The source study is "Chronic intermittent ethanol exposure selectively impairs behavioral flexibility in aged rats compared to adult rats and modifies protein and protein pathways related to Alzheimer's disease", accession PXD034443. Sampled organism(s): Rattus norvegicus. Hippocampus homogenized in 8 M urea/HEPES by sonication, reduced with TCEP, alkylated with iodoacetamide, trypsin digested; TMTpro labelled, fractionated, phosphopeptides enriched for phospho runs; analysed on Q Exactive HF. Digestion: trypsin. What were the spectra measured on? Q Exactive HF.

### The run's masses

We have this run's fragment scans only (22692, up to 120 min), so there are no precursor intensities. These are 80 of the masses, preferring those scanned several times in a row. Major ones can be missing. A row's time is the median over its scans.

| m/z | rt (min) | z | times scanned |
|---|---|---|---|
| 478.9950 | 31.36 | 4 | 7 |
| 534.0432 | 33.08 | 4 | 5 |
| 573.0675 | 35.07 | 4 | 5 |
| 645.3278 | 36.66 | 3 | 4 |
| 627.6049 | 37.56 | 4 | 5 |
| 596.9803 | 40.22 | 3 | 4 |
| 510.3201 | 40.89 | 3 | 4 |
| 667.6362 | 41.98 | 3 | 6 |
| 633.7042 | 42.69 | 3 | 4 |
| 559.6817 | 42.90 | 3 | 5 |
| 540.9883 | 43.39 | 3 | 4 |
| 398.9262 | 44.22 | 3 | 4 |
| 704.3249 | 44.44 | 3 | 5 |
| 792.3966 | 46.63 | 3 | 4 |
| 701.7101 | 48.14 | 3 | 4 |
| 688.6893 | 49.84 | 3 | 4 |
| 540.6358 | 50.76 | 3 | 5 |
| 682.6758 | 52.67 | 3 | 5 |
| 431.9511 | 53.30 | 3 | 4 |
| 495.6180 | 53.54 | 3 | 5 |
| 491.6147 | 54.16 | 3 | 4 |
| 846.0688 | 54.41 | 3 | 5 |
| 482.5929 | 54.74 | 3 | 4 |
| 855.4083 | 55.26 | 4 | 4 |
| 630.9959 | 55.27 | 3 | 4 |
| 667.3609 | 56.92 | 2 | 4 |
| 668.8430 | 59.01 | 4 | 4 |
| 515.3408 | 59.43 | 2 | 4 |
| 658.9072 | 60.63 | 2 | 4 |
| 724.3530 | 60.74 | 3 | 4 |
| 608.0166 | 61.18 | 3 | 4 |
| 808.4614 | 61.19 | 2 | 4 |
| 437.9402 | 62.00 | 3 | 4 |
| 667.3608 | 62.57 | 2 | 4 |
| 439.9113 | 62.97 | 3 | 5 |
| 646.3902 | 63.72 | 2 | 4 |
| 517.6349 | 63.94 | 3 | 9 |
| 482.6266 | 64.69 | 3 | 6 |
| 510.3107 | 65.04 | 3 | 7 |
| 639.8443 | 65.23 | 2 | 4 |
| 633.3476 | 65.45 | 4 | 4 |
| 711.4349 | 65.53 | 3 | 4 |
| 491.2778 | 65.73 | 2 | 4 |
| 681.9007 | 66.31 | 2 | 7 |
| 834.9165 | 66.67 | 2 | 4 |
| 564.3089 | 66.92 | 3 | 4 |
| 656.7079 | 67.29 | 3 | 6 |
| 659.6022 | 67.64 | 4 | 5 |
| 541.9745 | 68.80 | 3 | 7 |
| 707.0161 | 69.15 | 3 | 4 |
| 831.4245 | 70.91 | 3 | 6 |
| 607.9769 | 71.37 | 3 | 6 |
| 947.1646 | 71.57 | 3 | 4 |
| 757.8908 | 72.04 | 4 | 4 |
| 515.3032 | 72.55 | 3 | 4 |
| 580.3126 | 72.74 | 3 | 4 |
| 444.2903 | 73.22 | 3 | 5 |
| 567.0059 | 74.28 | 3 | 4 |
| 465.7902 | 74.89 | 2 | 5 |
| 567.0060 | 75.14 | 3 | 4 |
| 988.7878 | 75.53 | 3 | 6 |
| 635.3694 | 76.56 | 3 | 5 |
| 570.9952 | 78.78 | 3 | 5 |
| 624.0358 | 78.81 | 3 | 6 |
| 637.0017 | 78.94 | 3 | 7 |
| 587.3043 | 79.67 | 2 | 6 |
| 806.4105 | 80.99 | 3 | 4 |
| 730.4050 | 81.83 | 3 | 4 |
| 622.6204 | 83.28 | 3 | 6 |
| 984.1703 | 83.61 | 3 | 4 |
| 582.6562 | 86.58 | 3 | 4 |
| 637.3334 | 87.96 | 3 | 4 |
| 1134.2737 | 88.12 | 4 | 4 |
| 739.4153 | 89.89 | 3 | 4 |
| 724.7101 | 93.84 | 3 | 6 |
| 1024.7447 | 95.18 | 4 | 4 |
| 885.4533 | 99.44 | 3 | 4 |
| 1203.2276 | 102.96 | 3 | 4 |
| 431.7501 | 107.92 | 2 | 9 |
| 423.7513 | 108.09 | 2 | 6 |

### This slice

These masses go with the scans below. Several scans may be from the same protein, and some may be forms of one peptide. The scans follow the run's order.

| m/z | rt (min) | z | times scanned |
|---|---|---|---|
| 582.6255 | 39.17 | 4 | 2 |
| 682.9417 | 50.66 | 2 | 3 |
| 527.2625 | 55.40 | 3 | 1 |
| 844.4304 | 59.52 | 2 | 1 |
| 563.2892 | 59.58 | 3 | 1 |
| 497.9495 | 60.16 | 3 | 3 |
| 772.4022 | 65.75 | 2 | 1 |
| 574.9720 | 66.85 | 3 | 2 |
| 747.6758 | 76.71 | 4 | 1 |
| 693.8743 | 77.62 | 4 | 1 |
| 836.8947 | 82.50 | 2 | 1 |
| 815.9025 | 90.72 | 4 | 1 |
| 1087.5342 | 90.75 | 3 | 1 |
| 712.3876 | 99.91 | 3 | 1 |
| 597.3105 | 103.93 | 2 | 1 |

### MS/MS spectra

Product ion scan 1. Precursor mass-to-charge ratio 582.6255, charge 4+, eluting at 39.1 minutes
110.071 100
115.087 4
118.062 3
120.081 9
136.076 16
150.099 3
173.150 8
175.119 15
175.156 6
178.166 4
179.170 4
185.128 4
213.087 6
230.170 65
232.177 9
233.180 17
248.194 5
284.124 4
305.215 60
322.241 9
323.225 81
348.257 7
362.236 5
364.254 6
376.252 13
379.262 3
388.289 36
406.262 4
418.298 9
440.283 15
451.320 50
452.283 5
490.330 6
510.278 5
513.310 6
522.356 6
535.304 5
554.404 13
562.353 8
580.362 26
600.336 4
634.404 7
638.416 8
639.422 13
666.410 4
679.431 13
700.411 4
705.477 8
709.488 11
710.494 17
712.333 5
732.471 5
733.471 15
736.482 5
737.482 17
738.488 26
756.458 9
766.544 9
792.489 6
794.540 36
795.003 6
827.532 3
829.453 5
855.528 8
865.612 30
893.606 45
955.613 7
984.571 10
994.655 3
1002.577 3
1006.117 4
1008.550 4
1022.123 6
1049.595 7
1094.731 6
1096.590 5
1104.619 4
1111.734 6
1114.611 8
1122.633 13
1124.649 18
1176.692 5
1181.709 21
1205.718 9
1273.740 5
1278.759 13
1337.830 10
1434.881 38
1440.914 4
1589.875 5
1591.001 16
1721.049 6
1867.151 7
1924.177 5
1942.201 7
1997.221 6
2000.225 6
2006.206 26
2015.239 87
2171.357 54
Potential peptides:
* [+304.2071]-GK[+304.2071]VPPEK[+304.2071]VEK[+304.2071] - very high
Source protein: RAB guanine nucleotide exchange factor 1 (Rabgef1, A0A8I6ABA8)
Annotated peaks: {"305.22": "intact tag", "362.24": "b1", "451.32": "y1", "562.35": "y2-18", "580.36": "y2", "679.43": "y3", "766.54": "a2", "794.54": "b2", "865.61": "a3", "893.61": "b3", "1111.73": "y4", "1337.83": "y6", "1434.88": "y7"}

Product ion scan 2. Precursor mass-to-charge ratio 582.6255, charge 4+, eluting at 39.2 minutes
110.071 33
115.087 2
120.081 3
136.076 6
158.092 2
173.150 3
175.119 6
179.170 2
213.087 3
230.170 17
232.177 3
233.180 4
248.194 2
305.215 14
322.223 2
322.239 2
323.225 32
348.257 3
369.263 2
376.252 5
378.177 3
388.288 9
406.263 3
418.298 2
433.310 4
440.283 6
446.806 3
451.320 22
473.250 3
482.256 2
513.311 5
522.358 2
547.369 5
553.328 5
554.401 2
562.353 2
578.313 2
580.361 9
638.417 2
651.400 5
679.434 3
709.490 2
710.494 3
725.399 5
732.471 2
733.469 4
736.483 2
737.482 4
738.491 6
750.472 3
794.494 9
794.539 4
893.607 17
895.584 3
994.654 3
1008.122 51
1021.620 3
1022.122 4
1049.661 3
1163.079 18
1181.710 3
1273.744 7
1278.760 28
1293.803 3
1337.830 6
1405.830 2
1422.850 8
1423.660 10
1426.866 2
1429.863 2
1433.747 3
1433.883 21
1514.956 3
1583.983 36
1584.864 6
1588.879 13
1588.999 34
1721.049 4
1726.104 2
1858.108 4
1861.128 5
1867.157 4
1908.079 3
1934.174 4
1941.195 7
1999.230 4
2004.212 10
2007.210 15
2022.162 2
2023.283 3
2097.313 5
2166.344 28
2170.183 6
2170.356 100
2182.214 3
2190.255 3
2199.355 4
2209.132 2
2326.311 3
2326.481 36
Same precursor as scan 1 and at about the same time. Recurring here: scan 1's b2, b3, y1, y2, y3 and y6.
Potential peptides:
* [+304.2071]-GK[+304.2071]VPPEK[+304.2071]VEK[+304.2071] - high
Source protein: RAB guanine nucleotide exchange factor 1 (Rabgef1, A0A8I6ABA8)
Annotated peaks: {"305.22": "intact tag", "433.31": "y1-18", "451.32": "y1", "547.37": "y4-18^2", "562.35": "y2-18", "580.36": "y2", "679.43": "y3", "794.54": "b2", "893.61": "b3", "1337.83": "y6"}

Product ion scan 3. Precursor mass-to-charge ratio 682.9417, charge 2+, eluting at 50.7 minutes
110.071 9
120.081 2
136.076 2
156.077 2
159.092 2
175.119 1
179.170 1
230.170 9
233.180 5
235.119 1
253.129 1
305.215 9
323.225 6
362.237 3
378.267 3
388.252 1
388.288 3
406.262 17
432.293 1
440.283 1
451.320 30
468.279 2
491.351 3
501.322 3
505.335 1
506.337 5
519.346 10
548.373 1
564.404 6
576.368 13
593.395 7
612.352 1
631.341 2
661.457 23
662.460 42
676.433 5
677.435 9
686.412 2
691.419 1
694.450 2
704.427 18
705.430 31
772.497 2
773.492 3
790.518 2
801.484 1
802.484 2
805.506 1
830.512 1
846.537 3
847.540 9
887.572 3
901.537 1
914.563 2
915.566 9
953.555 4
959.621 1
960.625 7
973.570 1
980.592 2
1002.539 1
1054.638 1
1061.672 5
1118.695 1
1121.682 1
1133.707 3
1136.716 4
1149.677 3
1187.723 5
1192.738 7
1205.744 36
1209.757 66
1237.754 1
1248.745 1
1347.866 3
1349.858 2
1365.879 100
Potential peptides:
* [+304.2071]-TLGQPIK[+304.2071] - very high
Source protein: Heat shock 70 kDa protein 4 (Hspa4, O88600)
Annotated peaks: {"305.22": "intact tag", "378.27": "a1", "406.26": "b1", "451.32": "y1", "491.35": "a2", "519.35": "b2", "548.37": "a3", "564.40": "y2", "576.37": "b3", "661.46": "y3", "676.43": "a4", "686.41": "b4-18", "704.43": "b4", "801.48": "b5", "846.54": "y5", "914.56": "b6", "959.62": "y6"}

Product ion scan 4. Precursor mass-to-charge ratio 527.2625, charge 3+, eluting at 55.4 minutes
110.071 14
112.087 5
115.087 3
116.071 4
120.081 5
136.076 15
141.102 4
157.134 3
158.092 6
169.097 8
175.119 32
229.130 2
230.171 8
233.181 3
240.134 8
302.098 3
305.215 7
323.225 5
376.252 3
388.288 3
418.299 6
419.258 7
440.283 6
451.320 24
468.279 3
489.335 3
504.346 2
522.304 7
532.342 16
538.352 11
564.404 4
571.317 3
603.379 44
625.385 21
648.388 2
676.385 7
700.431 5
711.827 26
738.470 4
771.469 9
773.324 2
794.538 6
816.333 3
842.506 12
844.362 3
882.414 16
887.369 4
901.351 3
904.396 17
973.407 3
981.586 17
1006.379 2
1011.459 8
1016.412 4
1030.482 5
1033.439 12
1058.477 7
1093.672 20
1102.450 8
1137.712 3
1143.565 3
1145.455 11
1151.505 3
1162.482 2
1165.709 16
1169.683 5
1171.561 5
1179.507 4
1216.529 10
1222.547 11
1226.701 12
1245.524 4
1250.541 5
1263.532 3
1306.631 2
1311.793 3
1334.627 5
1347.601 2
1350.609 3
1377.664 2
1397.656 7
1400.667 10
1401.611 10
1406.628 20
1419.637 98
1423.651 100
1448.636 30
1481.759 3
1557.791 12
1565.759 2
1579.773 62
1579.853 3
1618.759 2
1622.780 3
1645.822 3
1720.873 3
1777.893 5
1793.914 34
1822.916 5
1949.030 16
Potential peptides:
* [+304.2071]-IEEAC[+57.0215]EIYAR, carrying a sodium ion in place of a proton (+21.982 Da) at an undetermined site - low
Source protein: Alpha-soluble NSF attachment protein (Napa, P54921), if the peptide is right
Annotated peaks: {"112.09": "imm. R-17", "136.08": "imm. Y", "158.09": "y1-17", "175.12": "y1", "229.13": "y2-17", "305.22": "intact tag", "418.30": "b1", "522.30": "y4", "648.39": "a3", "676.39": "b3", "816.33": "y6-17", "887.37": "y7-17", "904.40": "y7", "1016.41": "y8-17", "1030.48": "a6", "1033.44": "y8", "1058.48": "b6", "1143.57": "a7", "1145.46": "y9-17", "1162.48": "y9", "1171.56": "b7", "1306.63": "a8", "1334.63": "b8", "1579.77": "p"}

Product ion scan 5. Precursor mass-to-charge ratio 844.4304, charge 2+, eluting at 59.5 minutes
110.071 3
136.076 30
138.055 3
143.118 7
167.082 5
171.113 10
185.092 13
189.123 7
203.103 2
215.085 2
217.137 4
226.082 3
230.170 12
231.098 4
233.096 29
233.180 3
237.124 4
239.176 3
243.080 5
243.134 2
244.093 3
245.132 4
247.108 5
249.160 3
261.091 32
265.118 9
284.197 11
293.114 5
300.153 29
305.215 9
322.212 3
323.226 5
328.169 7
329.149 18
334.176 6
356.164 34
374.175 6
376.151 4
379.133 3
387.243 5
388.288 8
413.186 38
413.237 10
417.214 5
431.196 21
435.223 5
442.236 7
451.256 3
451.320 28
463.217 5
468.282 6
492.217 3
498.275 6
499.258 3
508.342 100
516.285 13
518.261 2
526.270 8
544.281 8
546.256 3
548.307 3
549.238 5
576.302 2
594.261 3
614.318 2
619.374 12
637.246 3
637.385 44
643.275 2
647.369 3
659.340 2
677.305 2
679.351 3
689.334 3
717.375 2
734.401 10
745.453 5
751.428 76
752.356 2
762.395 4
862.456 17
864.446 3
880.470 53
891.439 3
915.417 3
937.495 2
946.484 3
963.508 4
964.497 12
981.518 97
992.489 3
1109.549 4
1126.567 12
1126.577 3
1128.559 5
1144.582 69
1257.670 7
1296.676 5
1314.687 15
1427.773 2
Potential peptides:
* EMLGLYTENEGK[+304.2071] - very high
Source protein: Heat shock 70 kDa protein 4 (Hspa4, O88600)
Annotated peaks: {"136.08": "imm. Y", "143.12": "LG-28 internal", "171.11": "LG internal", "203.10": "TE-28 internal", "217.14": "ML-28 internal", "226.08": "EN-18 internal", "231.10": "TE internal", "233.10": "a2", "237.12": "YT-28 internal", "243.08": "b2-18", "244.09": "EN internal", "245.13": "ML internal", "247.11": "YT-18 internal", "261.09": "b2", "265.12": "YT internal", "284.20": "LGL internal", "305.22": "intact tag", "334.18": "GLY internal", "356.16": "b3-18", "374.18": "b3", "413.19": "b4-18", "431.20": "b4", "435.22": "GLYT internal", "451.32": "y1", "508.34": "y2", "516.29": "a5", "526.27": "b5-18", "544.28": "b5", "619.37": "y3-18", "637.39": "y3", "689.33": "b6-18", "734.40": "y4-17", "751.43": "y4", "862.46": "y5-18", "880.47": "y5", "963.51": "y6-18", "964.50": "y6-17", "981.52": "y6", "1126.57": "y7-18", "1144.58": "y7", "1257.67": "y8", "1296.68": "y9-18", "1314.69": "y9", "1427.77": "y10"}

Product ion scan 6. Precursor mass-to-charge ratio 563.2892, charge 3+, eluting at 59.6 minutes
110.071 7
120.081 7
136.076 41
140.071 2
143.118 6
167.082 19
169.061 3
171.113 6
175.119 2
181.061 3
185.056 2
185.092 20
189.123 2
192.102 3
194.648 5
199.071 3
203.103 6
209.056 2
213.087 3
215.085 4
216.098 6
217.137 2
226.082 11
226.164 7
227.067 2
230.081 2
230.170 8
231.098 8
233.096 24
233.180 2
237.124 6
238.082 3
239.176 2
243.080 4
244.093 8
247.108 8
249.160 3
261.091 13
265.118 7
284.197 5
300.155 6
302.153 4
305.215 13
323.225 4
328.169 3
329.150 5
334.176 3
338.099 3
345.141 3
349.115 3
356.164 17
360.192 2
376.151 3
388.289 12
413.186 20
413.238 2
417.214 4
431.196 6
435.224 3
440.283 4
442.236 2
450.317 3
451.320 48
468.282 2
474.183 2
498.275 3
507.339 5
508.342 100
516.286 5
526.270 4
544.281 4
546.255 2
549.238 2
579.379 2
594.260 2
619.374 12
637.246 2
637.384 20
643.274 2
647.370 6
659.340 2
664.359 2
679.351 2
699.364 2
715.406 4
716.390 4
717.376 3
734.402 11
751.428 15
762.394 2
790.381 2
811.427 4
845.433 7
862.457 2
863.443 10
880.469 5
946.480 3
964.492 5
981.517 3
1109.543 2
The same neutral mass as scan 5, in a different charge state and at about the same time. Shared peaks include that scan's b4, b5, y1, y2, y3, y4, y5 and y6.
Potential peptides:
* EMLGLYTENEGK[+304.2071] - very high
Source protein: Heat shock 70 kDa protein 4 (Hspa4, O88600)
Annotated peaks: {"136.08": "imm. Y", "143.12": "LG-28 internal", "171.11": "LG internal", "203.10": "TE-28 internal", "213.09": "TE-18 internal", "216.10": "EN-28 internal", "226.08": "EN-18 internal", "226.16": "y1^2", "231.10": "TE internal", "233.10": "a2", "237.12": "YT-28 internal", "243.08": "b2-18", "244.09": "EN internal", "247.11": "YT-18 internal", "261.09": "b2", "265.12": "YT internal", "284.20": "LGL internal", "302.15": "MLG internal", "305.22": "intact tag", "334.18": "GLY internal", "345.14": "TEN internal", "356.16": "b3-18", "413.19": "b4-18", "431.20": "b4", "435.22": "GLYT internal", "451.32": "y1", "474.18": "TENE internal", "508.34": "y2", "516.29": "a5", "526.27": "b5-18", "544.28": "b5", "619.37": "y3-18", "637.38": "y3", "734.40": "y4-17", "751.43": "y4", "790.38": "b7-18", "862.46": "y5-18", "863.44": "y5-17", "880.47": "y5", "964.49": "y6-17", "981.52": "y6"}

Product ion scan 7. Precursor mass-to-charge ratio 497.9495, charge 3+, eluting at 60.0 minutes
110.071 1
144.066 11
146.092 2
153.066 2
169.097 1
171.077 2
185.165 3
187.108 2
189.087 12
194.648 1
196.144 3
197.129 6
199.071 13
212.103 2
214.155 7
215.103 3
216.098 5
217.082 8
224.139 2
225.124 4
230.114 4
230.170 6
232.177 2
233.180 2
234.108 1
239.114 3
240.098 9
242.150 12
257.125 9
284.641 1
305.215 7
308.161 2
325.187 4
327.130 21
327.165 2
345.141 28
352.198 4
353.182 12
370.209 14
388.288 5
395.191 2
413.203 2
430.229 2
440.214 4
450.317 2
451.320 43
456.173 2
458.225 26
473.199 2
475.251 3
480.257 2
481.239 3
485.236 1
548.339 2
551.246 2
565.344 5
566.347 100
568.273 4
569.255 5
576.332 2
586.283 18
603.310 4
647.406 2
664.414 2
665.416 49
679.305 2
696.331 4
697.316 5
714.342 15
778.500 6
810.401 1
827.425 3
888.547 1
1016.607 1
Potential peptides:
* DTQLQQIVDK[+304.2071] - very high
Source protein: Calcineurin subunit B type 1 (Ppp3r1, P63100)
Annotated peaks: {"187.11": "VD-28 internal", "189.09": "a2", "199.07": "b2-18", "212.10": "TQ-18 internal", "214.16": "QL-28 internal", "215.10": "VD internal", "217.08": "b2", "230.11": "TQ internal", "242.15": "QL internal", "257.13": "QQ internal", "305.22": "intact tag", "327.13": "b3-18", "345.14": "b3", "370.21": "QLQ internal", "430.23": "a4", "440.21": "b4-18", "451.32": "y1", "458.23": "b4", "548.34": "y2-18", "565.34": "y7-18^2", "566.35": "y2", "568.27": "b5-18", "569.26": "b5-17", "586.28": "b5", "647.41": "y3-18", "665.42": "y3", "696.33": "b6-18", "697.32": "b6-17", "714.34": "b6", "778.50": "y4", "810.40": "b7-17", "827.43": "b7", "888.55": "y5-18", "1016.61": "y6-18"}

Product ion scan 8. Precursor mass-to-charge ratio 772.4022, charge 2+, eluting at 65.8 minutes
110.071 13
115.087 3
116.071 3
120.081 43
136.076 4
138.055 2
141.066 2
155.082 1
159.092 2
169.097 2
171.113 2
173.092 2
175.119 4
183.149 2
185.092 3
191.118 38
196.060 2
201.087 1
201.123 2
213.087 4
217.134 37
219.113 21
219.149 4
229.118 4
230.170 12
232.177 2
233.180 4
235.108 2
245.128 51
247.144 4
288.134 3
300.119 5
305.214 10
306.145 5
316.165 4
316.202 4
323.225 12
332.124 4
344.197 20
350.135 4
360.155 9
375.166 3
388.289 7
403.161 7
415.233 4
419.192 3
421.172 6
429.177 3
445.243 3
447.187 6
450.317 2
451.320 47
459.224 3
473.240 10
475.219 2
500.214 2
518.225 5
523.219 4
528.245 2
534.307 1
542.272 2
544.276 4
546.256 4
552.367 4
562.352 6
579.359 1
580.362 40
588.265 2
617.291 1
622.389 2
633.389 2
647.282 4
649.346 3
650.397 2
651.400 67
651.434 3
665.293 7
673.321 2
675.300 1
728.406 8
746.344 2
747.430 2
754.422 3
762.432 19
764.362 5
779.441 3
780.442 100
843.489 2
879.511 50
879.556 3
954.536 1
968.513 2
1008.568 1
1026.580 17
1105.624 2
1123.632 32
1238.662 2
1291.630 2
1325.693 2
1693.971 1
Potential peptides:
* AFSDPFVEAEK[+304.2071] - very high
Source protein: Heat shock 70 kDa protein 4 (Hspa4, O88600)
Annotated peaks: {"120.08": "imm. F", "173.09": "EA-28 internal", "185.09": "DP-28 internal", "191.12": "a2", "201.09": "EA internal", "201.12": "VE-28 internal", "213.09": "DP internal", "217.13": "PF-28 internal", "219.11": "b2", "219.15": "FV-28 internal", "229.12": "VE internal", "235.11": "FS internal", "245.13": "PF internal", "247.14": "FV internal", "288.13": "b3-18", "300.12": "SDP internal", "305.21": "intact tag", "306.15": "b3", "332.12": "FSD-18 internal", "344.20": "PFV internal", "350.14": "FSD internal", "360.16": "DPF internal", "403.16": "b4-18", "421.17": "b4", "447.19": "FSDP internal", "451.32": "y1", "459.22": "DPFV internal", "473.24": "PFVE internal", "500.21": "b5-18", "518.23": "b5", "544.28": "PFVEA internal", "562.35": "y2-18", "580.36": "y2", "633.39": "y3-18", "647.28": "b6-18", "651.40": "y3", "665.29": "b6", "673.32": "PFVEAE internal", "746.34": "b7-18", "762.43": "y4-18", "764.36": "b7", "780.44": "y4", "879.51": "y5", "1008.57": "y6-18", "1026.58": "y6", "1105.62": "y7-18", "1123.63": "y7", "1238.66": "y8", "1325.69": "y9"}

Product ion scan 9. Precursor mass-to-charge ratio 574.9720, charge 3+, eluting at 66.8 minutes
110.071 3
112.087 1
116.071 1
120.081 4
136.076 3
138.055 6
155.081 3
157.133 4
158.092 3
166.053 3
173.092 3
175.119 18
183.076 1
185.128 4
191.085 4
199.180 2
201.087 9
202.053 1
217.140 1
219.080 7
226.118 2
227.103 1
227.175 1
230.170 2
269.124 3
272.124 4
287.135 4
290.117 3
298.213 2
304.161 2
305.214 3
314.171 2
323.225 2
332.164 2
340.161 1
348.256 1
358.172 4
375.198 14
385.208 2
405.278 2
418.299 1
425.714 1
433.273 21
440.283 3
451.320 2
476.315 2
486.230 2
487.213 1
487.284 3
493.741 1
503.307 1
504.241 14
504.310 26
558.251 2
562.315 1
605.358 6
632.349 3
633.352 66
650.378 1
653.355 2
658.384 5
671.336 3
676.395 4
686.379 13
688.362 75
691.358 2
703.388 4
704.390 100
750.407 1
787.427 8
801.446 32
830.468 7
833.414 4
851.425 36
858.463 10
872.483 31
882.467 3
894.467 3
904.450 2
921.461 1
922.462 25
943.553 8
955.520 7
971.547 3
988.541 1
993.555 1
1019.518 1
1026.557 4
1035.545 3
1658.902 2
Potential peptides:
* [+304.2071]-QAEAM[+15.9949]ALLAEAER - very high
Source protein: Alpha-soluble NSF attachment protein (Napa, P54921)
Annotated peaks: {"112.09": "imm. R-17", "157.13": "AL-28 internal", "158.09": "y1-17", "173.09": "AE-28 internal", "175.12": "y1", "183.08": "AE-18 internal", "185.13": "AL internal", "191.09": "AM[+15.9949]-28 internal", "199.18": "LL-28 internal", "201.09": "AE internal", "219.08": "AM[+15.9949] internal", "227.18": "LL internal", "272.12": "AEA internal", "287.14": "y2-17", "290.12": "AM[+15.9949]A internal", "298.21": "ALL internal", "304.16": "y2", "305.21": "intact tag", "314.17": "LAE internal", "332.16": "M[+15.9949]AL internal", "358.17": "y3-17", "375.20": "y3", "385.21": "LAEA internal", "405.28": "a1", "433.27": "b1", "476.32": "a2", "486.23": "y4-18", "487.21": "y4-17", "487.28": "b2-17", "504.24": "y4", "504.31": "b2", "558.25": "y5-17", "605.36": "a3", "633.35": "b3", "671.34": "y6-17", "676.40": "a4", "686.38": "b4-18", "688.36": "y6", "704.39": "b4", "787.43": "b5-64", "801.45": "y7", "833.41": "b5-18", "851.43": "b5", "858.46": "b6-64", "872.48": "y8", "894.47": "a6", "904.45": "b6-18", "922.46": "b6", "955.52": "y9-64", "971.55": "b7-64", "1019.52": "y9", "1026.56": "y10-64", "1035.55": "b7"}

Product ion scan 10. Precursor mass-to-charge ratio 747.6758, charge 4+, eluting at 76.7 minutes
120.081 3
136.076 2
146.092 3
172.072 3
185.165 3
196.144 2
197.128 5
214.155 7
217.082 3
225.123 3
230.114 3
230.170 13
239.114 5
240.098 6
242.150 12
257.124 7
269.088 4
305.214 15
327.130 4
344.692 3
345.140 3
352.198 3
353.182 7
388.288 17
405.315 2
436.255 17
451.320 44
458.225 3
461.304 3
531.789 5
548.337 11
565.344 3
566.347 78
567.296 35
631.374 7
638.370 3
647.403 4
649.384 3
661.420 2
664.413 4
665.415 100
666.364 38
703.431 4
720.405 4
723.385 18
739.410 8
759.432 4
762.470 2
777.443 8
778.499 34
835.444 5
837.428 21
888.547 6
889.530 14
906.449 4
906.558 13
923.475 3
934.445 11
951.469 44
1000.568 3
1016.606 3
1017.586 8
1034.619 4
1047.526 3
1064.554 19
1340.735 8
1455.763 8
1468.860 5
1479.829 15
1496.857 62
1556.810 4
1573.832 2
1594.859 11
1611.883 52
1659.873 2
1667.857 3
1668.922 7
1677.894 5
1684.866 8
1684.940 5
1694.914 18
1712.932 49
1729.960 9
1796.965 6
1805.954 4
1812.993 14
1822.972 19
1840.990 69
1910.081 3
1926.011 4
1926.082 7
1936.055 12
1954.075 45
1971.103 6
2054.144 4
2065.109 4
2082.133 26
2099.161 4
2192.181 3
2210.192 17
Relative to scan 7, this peptide measures about 1495.85 Da heavier. Recurring here: that scan's y1, y2, y3 and y4. Shifted by that mass: that scan's b2 to 1712.93 (b10 here), b3 to 1840.99 (b11 here), b4 to 1954.08 (b12 here), b5 to 2082.13 (b13 here), b6 to 2210.19 (b14 here).
Potential peptides:
* [+304.2071]-MMVGNNLK[+304.2071]DTQLQQIVDK[+304.2071] - very high
Source protein: Calcineurin subunit B type 1 (Ppp3r1, P63100)
Annotated peaks: {"172.07": "GN internal", "214.16": "QL-28 internal", "217.08": "DT internal", "230.11": "TQ internal", "242.15": "QL internal", "257.12": "QQ internal", "305.21": "intact tag", "327.13": "DTQ-18 internal", "345.14": "DTQ internal", "436.26": "b1", "451.32": "y1", "458.23": "DTQL internal", "548.34": "y2-18", "565.34": "y7-18^2", "566.35": "y2", "567.30": "b2", "631.37": "K[+304.2071]DT-18 internal", "638.37": "a3", "647.40": "y3-18", "649.38": "K[+304.2071]DT internal", "661.42": "LK[+304.2071]D internal", "665.42": "y3", "666.36": "b3", "723.39": "b4", "762.47": "LK[+304.2071]DT internal", "777.44": "K[+304.2071]DTQ internal", "778.50": "y4", "837.43": "b5", "888.55": "y5-18", "889.53": "y5-17", "906.56": "y5", "923.48": "a6", "934.45": "b6-17", "951.47": "b6", "1016.61": "y6-18", "1017.59": "y6-17", "1034.62": "y6", "1047.53": "b7-17", "1064.55": "b7", "1468.86": "a8", "1479.83": "b8-17", "1496.86": "b8", "1594.86": "b9-17", "1611.88": "b9", "1684.94": "a10", "1694.91": "b10-18", "1712.93": "b10", "1812.99": "a11", "1822.97": "b11-18", "1840.99": "b11", "1926.08": "a12", "1936.06": "b12-18", "1954.08": "b12", "2054.14": "a13", "2065.11": "b13-17", "2082.13": "b13", "2192.18": "b14-18", "2210.19": "b14"}

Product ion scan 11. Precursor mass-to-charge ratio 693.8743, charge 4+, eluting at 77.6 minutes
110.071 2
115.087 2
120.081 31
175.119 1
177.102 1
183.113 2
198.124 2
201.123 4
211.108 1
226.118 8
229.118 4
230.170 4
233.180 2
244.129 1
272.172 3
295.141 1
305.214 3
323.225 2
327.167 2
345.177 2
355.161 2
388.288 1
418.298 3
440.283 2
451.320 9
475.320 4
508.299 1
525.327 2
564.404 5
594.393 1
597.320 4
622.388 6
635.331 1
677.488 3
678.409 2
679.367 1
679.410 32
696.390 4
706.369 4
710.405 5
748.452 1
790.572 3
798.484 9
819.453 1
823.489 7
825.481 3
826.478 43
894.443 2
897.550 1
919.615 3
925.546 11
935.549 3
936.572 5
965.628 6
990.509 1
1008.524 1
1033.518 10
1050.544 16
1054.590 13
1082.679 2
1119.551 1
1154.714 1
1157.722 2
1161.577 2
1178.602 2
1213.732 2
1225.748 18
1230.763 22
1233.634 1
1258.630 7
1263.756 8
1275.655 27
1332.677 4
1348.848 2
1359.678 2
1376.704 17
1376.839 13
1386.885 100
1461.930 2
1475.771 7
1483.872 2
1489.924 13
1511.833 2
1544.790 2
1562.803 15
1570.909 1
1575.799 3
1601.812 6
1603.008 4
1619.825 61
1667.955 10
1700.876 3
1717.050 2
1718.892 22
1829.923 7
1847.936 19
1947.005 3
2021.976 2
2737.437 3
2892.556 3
Potential peptides:
* [+304.2071]-LGFGFVEVGSVTPQPQEGNPRPR - very high
Source protein: Dihydroorotate dehydrogenase (quinone), mitochondrial (Dhodh, Q63707)
Annotated peaks: {"120.08": "imm. F", "175.12": "y1", "183.11": "VT-18 internal", "198.12": "PQ-28 internal", "201.12": "VT internal", "211.11": "VE-18 internal", "226.12": "PQ internal", "229.12": "VE internal", "244.13": "VGS internal", "272.17": "y2", "305.21": "intact tag", "327.17": "TPQ internal", "345.18": "GSVT internal", "355.16": "PQE internal", "418.30": "b1", "475.32": "b2", "508.30": "y4-17", "525.33": "y4", "594.39": "a3", "622.39": "b3", "679.37": "y6-17", "679.41": "b4", "696.39": "y6", "798.48": "a5", "826.48": "b5", "897.55": "a6", "925.55": "b6", "1033.52": "y9-17", "1050.54": "y9", "1054.59": "b7", "1161.58": "y10-17", "1178.60": "y10", "1258.63": "y11-17", "1275.66": "y11", "1359.68": "y12-17", "1376.70": "y12", "1475.77": "y13", "1544.79": "y14-18", "1562.80": "y14", "1601.81": "y15-18", "1619.83": "y15", "1700.88": "y16-18", "1718.89": "y16", "1829.92": "y17-18", "1847.94": "y17", "1947.01": "y18"}

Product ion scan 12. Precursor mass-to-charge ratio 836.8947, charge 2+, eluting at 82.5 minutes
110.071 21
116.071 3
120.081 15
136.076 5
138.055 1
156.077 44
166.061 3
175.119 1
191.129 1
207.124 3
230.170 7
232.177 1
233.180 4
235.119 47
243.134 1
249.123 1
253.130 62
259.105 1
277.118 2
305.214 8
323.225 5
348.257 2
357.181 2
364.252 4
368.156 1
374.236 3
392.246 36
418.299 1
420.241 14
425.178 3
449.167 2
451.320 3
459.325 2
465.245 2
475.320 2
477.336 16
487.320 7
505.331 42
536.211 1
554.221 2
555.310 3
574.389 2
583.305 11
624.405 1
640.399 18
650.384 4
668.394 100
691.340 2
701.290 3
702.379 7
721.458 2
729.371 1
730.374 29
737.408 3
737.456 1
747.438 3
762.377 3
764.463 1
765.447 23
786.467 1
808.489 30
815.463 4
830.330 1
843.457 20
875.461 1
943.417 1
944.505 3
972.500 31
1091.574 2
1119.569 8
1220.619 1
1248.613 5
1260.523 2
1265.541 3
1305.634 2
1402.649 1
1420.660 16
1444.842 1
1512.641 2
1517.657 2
Potential peptides:
* [+304.2071]-DYFLEFEGDPH - very high
Source protein: Guanine nucleotide-binding protein subunit alpha-13 (Gna13, Q6Q7Y5)
Annotated peaks: {"110.07": "imm. H", "120.08": "imm. F", "136.08": "imm. Y", "156.08": "y1", "235.12": "y2-18", "243.13": "LE internal", "249.12": "EF-28 internal", "253.13": "y2", "277.12": "EF internal", "305.21": "intact tag", "368.16": "y3", "392.25": "a1", "420.24": "b1", "425.18": "y4", "449.17": "FEGD internal", "536.21": "y5-18", "554.22": "y5", "555.31": "a2", "583.31": "b2", "701.29": "y6", "702.38": "a3", "730.37": "b3", "815.46": "a4", "830.33": "y7", "843.46": "b4", "943.42": "y8", "944.51": "a5", "972.50": "b5", "1091.57": "a6", "1119.57": "b6", "1220.62": "a7", "1248.61": "b7", "1305.63": "b8", "1402.65": "b9-18", "1420.66": "b9"}

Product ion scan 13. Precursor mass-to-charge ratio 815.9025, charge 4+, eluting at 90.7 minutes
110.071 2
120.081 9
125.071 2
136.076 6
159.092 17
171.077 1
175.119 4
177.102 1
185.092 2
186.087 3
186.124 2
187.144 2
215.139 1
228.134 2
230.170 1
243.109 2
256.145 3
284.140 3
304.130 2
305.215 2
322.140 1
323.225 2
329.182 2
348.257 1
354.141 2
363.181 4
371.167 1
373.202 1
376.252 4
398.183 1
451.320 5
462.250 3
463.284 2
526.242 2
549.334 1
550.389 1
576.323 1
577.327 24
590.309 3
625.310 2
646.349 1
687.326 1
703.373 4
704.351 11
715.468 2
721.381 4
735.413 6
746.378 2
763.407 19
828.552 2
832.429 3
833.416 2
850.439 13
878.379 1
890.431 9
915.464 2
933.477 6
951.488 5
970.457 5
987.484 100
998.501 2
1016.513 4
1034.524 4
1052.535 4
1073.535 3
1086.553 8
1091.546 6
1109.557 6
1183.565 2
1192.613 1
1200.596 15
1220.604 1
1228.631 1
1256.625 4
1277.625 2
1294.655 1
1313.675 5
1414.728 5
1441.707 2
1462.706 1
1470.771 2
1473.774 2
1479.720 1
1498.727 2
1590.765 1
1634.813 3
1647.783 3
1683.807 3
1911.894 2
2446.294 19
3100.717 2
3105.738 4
Potential peptides:
* [+304.2071]-ASNWSTTGFGQGQGYTINVPWNQVGMR - very high
Source protein: Protein deacetylase HDAC6 (Hdac6, D3ZVD8)
Annotated peaks: {"120.08": "imm. F", "136.08": "imm. Y", "159.09": "imm. W", "175.12": "y1", "186.09": "GQ internal", "187.14": "TI-28 internal", "215.14": "TI internal", "228.13": "IN internal", "243.11": "NQ internal", "256.15": "PW-28 internal", "284.14": "PW internal", "304.13": "GYT-18 internal", "305.22": "intact tag", "322.14": "GYT internal", "329.18": "TIN internal", "348.26": "a1", "363.18": "y3", "371.17": "GQGQ internal", "376.25": "b1", "398.18": "PWN internal", "462.25": "y4", "463.28": "b2", "526.24": "PWNQ internal", "549.33": "a3", "577.33": "b3", "590.31": "y5", "625.31": "PWNQV internal", "687.33": "y6-17", "704.35": "y6", "735.41": "a4", "746.38": "b4-17", "763.41": "b4", "832.43": "b5-18", "833.42": "b5-17", "850.44": "b5", "890.43": "y7", "933.48": "b6-18", "951.49": "b6", "970.46": "y8-17", "987.48": "y8", "1034.52": "b7-18", "1052.54": "b7", "1086.55": "y9", "1091.55": "b8-18", "1109.56": "b8", "1183.57": "y10-17", "1200.60": "y10", "1228.63": "a9", "1256.63": "b9", "1313.68": "y11", "1414.73": "y12", "1441.71": "b11", "1498.73": "b12", "1634.81": "y14", "1683.81": "b14"}

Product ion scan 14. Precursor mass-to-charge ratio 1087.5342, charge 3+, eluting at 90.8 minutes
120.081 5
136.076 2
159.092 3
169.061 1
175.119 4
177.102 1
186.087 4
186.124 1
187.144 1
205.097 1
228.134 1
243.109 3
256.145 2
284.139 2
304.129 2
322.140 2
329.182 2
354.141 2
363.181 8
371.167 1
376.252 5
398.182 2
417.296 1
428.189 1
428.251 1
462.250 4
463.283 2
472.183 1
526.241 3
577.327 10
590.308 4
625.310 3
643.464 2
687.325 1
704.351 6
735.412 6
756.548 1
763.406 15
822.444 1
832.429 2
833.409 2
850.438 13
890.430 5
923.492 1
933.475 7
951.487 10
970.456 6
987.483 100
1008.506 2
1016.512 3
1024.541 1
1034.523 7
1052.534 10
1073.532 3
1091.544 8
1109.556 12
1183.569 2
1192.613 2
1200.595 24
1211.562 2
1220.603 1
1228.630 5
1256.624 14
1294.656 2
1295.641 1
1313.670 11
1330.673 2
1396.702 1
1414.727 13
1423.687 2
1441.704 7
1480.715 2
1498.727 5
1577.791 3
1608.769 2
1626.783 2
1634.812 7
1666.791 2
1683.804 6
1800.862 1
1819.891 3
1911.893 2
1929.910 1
The same neutral mass as scan 13, in a different charge state and at about the same time. Recurring here: that scan's y4, y5, y6, y7, y8, y10, y12 and y14.
Potential peptides:
* [+304.2071]-ASNWSTTGFGQGQGYTINVPWNQVGMR - very high
Source protein: Protein deacetylase HDAC6 (Hdac6, D3ZVD8)
Annotated peaks: {"120.08": "imm. F", "136.08": "imm. Y", "159.09": "imm. W", "175.12": "y1", "177.10": "GF-28 internal", "186.09": "GQ internal", "205.10": "GF internal", "228.13": "IN internal", "243.11": "NQ internal", "256.15": "PW-28 internal", "284.14": "PW internal", "304.13": "GYT-18 internal", "322.14": "GYT internal", "329.18": "TIN internal", "363.18": "y3", "371.17": "GQGQ internal", "376.25": "b1", "398.18": "PWN internal", "428.25": "TINV internal", "462.25": "y4", "463.28": "b2", "526.24": "PWNQ internal", "577.33": "b3", "590.31": "y5", "625.31": "PWNQV internal", "687.33": "y6-17", "704.35": "y6", "735.41": "a4", "763.41": "b4", "822.44": "a5", "832.43": "b5-18", "833.41": "b5-17", "850.44": "b5", "890.43": "y7", "923.49": "a6", "933.48": "b6-18", "951.49": "b6", "970.46": "y8-17", "987.48": "y8", "1024.54": "a7", "1034.52": "b7-18", "1052.53": "b7", "1091.54": "b8-18", "1109.56": "b8", "1183.57": "y10-17", "1200.60": "y10", "1228.63": "a9", "1256.62": "b9", "1295.64": "b10-18", "1414.73": "y12", "1423.69": "b11-18", "1441.70": "b11", "1480.72": "b12-18", "1498.73": "b12", "1577.79": "y13", "1608.77": "b13-18", "1626.78": "b13", "1634.81": "y14", "1666.79": "b14-17", "1683.80": "b14", "1819.89": "y16", "1929.91": "b16-18"}

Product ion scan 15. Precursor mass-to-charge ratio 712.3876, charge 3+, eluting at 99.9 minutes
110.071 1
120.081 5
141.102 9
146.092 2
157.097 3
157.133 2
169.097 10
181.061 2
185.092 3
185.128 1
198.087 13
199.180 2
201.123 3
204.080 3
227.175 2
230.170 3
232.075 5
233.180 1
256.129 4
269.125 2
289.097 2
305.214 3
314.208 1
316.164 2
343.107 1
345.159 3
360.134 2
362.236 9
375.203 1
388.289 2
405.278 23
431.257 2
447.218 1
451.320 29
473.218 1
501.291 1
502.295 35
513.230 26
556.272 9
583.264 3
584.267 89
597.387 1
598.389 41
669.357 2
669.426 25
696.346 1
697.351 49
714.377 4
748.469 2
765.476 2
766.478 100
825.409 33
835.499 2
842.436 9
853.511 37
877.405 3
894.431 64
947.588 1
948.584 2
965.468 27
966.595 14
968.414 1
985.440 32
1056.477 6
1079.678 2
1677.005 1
Potential peptides:
* [+304.2071]-GC[+47.9847]ALQC[+57.0215]AILSPAFK[+304.2071] - high
Source protein: Heat shock 70 kDa protein 4 (Hspa4, O88600) (or a close relative)
Annotated peaks: {"120.08": "imm. F", "141.10": "PA-28 internal", "157.10": "SP-28 internal", "157.13": "AL-28 internal", "169.10": "PA internal", "185.09": "SP internal", "185.13": "AL internal", "199.18": "IL-28 internal", "201.12": "LS internal", "204.08": "C[+57.0215]A-28 internal", "227.18": "IL internal", "232.08": "C[+57.0215]A internal", "256.13": "SPA internal", "289.10": "QC[+57.0215] internal", "305.21": "intact tag", "314.21": "ILS internal", "316.16": "PAF internal", "345.16": "C[+57.0215]AI internal", "360.13": "QC[+57.0215]A internal", "362.24": "b1", "451.32": "y1", "473.22": "ALQC[+57.0215] internal", "513.23": "b2", "556.27": "a3", "584.27": "b3", "598.39": "y2", "669.36": "a4", "669.43": "y3", "697.35": "b4", "748.47": "y4-18", "766.48": "y4", "825.41": "b5", "835.50": "y5-18", "853.51": "y5", "948.58": "y6-18", "966.60": "y6", "968.41": "b6-17", "985.44": "b6", "1056.48": "b7", "1079.68": "y7"}

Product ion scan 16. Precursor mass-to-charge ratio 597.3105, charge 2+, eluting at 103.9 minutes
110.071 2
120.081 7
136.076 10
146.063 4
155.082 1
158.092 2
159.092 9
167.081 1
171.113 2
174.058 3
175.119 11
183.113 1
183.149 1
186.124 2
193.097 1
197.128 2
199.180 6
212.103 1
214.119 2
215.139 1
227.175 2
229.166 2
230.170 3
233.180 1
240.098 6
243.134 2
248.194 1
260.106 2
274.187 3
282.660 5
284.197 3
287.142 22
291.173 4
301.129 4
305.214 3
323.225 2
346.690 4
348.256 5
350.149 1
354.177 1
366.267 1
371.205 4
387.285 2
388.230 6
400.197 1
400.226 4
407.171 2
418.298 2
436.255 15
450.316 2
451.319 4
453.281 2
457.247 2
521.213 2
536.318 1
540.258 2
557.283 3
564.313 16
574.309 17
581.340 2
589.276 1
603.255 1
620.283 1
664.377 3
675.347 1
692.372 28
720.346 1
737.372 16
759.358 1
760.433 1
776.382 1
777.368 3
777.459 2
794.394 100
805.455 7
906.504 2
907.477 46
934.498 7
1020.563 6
Potential peptides:
* [+42.0106]-MILGYWNVR - very high
Source protein: Glutathione S-transferase Mu 1 (Gstm1, P04905)
Annotated peaks: {"136.08": "imm. Y", "146.06": "a1", "158.09": "y1-17", "159.09": "imm. W", "171.11": "LG internal", "174.06": "b1", "175.12": "y1", "186.12": "NV-28 internal", "199.18": "IL-28 internal", "214.12": "NV internal", "227.18": "IL internal", "274.19": "y2", "284.20": "ILG internal", "287.14": "b2", "301.13": "WN internal", "350.15": "YW internal", "371.21": "y3-17", "388.23": "y3", "400.20": "WNV internal", "400.23": "b3", "407.17": "GYW internal", "457.25": "b4", "521.21": "GYWN internal", "557.28": "y4-17", "574.31": "y4", "720.35": "y5-17", "737.37": "y5", "777.37": "y6-17", "794.39": "y6", "907.48": "y7", "1020.56": "y8"}

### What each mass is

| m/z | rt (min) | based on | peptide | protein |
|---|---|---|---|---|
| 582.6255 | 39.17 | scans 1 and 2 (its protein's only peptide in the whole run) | [+304.2071]-GK[+304.2071]VPPEK[+304.2071]VEK[+304.2071] | Rabgef1 (rests on one peptide) |
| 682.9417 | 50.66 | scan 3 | [+304.2071]-TLGQPIK[+304.2071] | Hspa4 |
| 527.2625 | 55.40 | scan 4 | [+304.2071]-IEEAC[+57.0215]EIYAR with a sodium ion in place of a proton (+21.982 Da) (unlocalised) (only a guess) | Napa, if the peptide is right |
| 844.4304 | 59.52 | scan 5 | EMLGLYTENEGK[+304.2071] | Hspa4 |
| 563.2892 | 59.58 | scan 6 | EMLGLYTENEGK[+304.2071] | Hspa4 |
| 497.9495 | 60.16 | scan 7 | DTQLQQIVDK[+304.2071] | Ppp3r1 |
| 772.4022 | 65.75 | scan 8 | AFSDPFVEAEK[+304.2071] | Hspa4 |
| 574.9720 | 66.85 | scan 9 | [+304.2071]-QAEAM[+15.9949]ALLAEAER | Napa |
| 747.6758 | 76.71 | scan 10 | [+304.2071]-MMVGNNLK[+304.2071]DTQLQQIVDK[+304.2071] | Ppp3r1 |
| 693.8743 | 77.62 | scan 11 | [+304.2071]-LGFGFVEVGSVTPQPQEGNPRPR | Dhodh |
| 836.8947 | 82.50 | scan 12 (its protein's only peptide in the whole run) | [+304.2071]-DYFLEFEGDPH | Gna13 (rests on one peptide) |
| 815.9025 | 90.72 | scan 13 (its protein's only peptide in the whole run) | [+304.2071]-ASNWSTTGFGQGQGYTINVPWNQVGMR | Hdac6 (rests on one peptide) |
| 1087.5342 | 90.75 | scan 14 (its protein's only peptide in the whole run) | [+304.2071]-ASNWSTTGFGQGQGYTINVPWNQVGMR | Hdac6 (rests on one peptide) |
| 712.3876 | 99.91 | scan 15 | [+304.2071]-GC[+47.9847]ALQC[+57.0215]AILSPAFK[+304.2071] | Hspa4 (or a close relative) |
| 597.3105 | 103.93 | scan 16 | [+42.0106]-MILGYWNVR | Gstm1 |

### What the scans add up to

- Scans 3, 5, 6, 8 and 15: 4 peptides of Heat shock 70 kDa protein 4 (Hspa4, O88600). These scans cover residues 74-84, 375-388, 592-603 and 680-686 of its 840 residues. 1 of the peptides could also come from a close relative.
- Scans 7 and 10: 2 peptides of Calcineurin subunit B type 1 (Ppp3r1, P63100). These scans cover residues 118-135 of its 170 residues.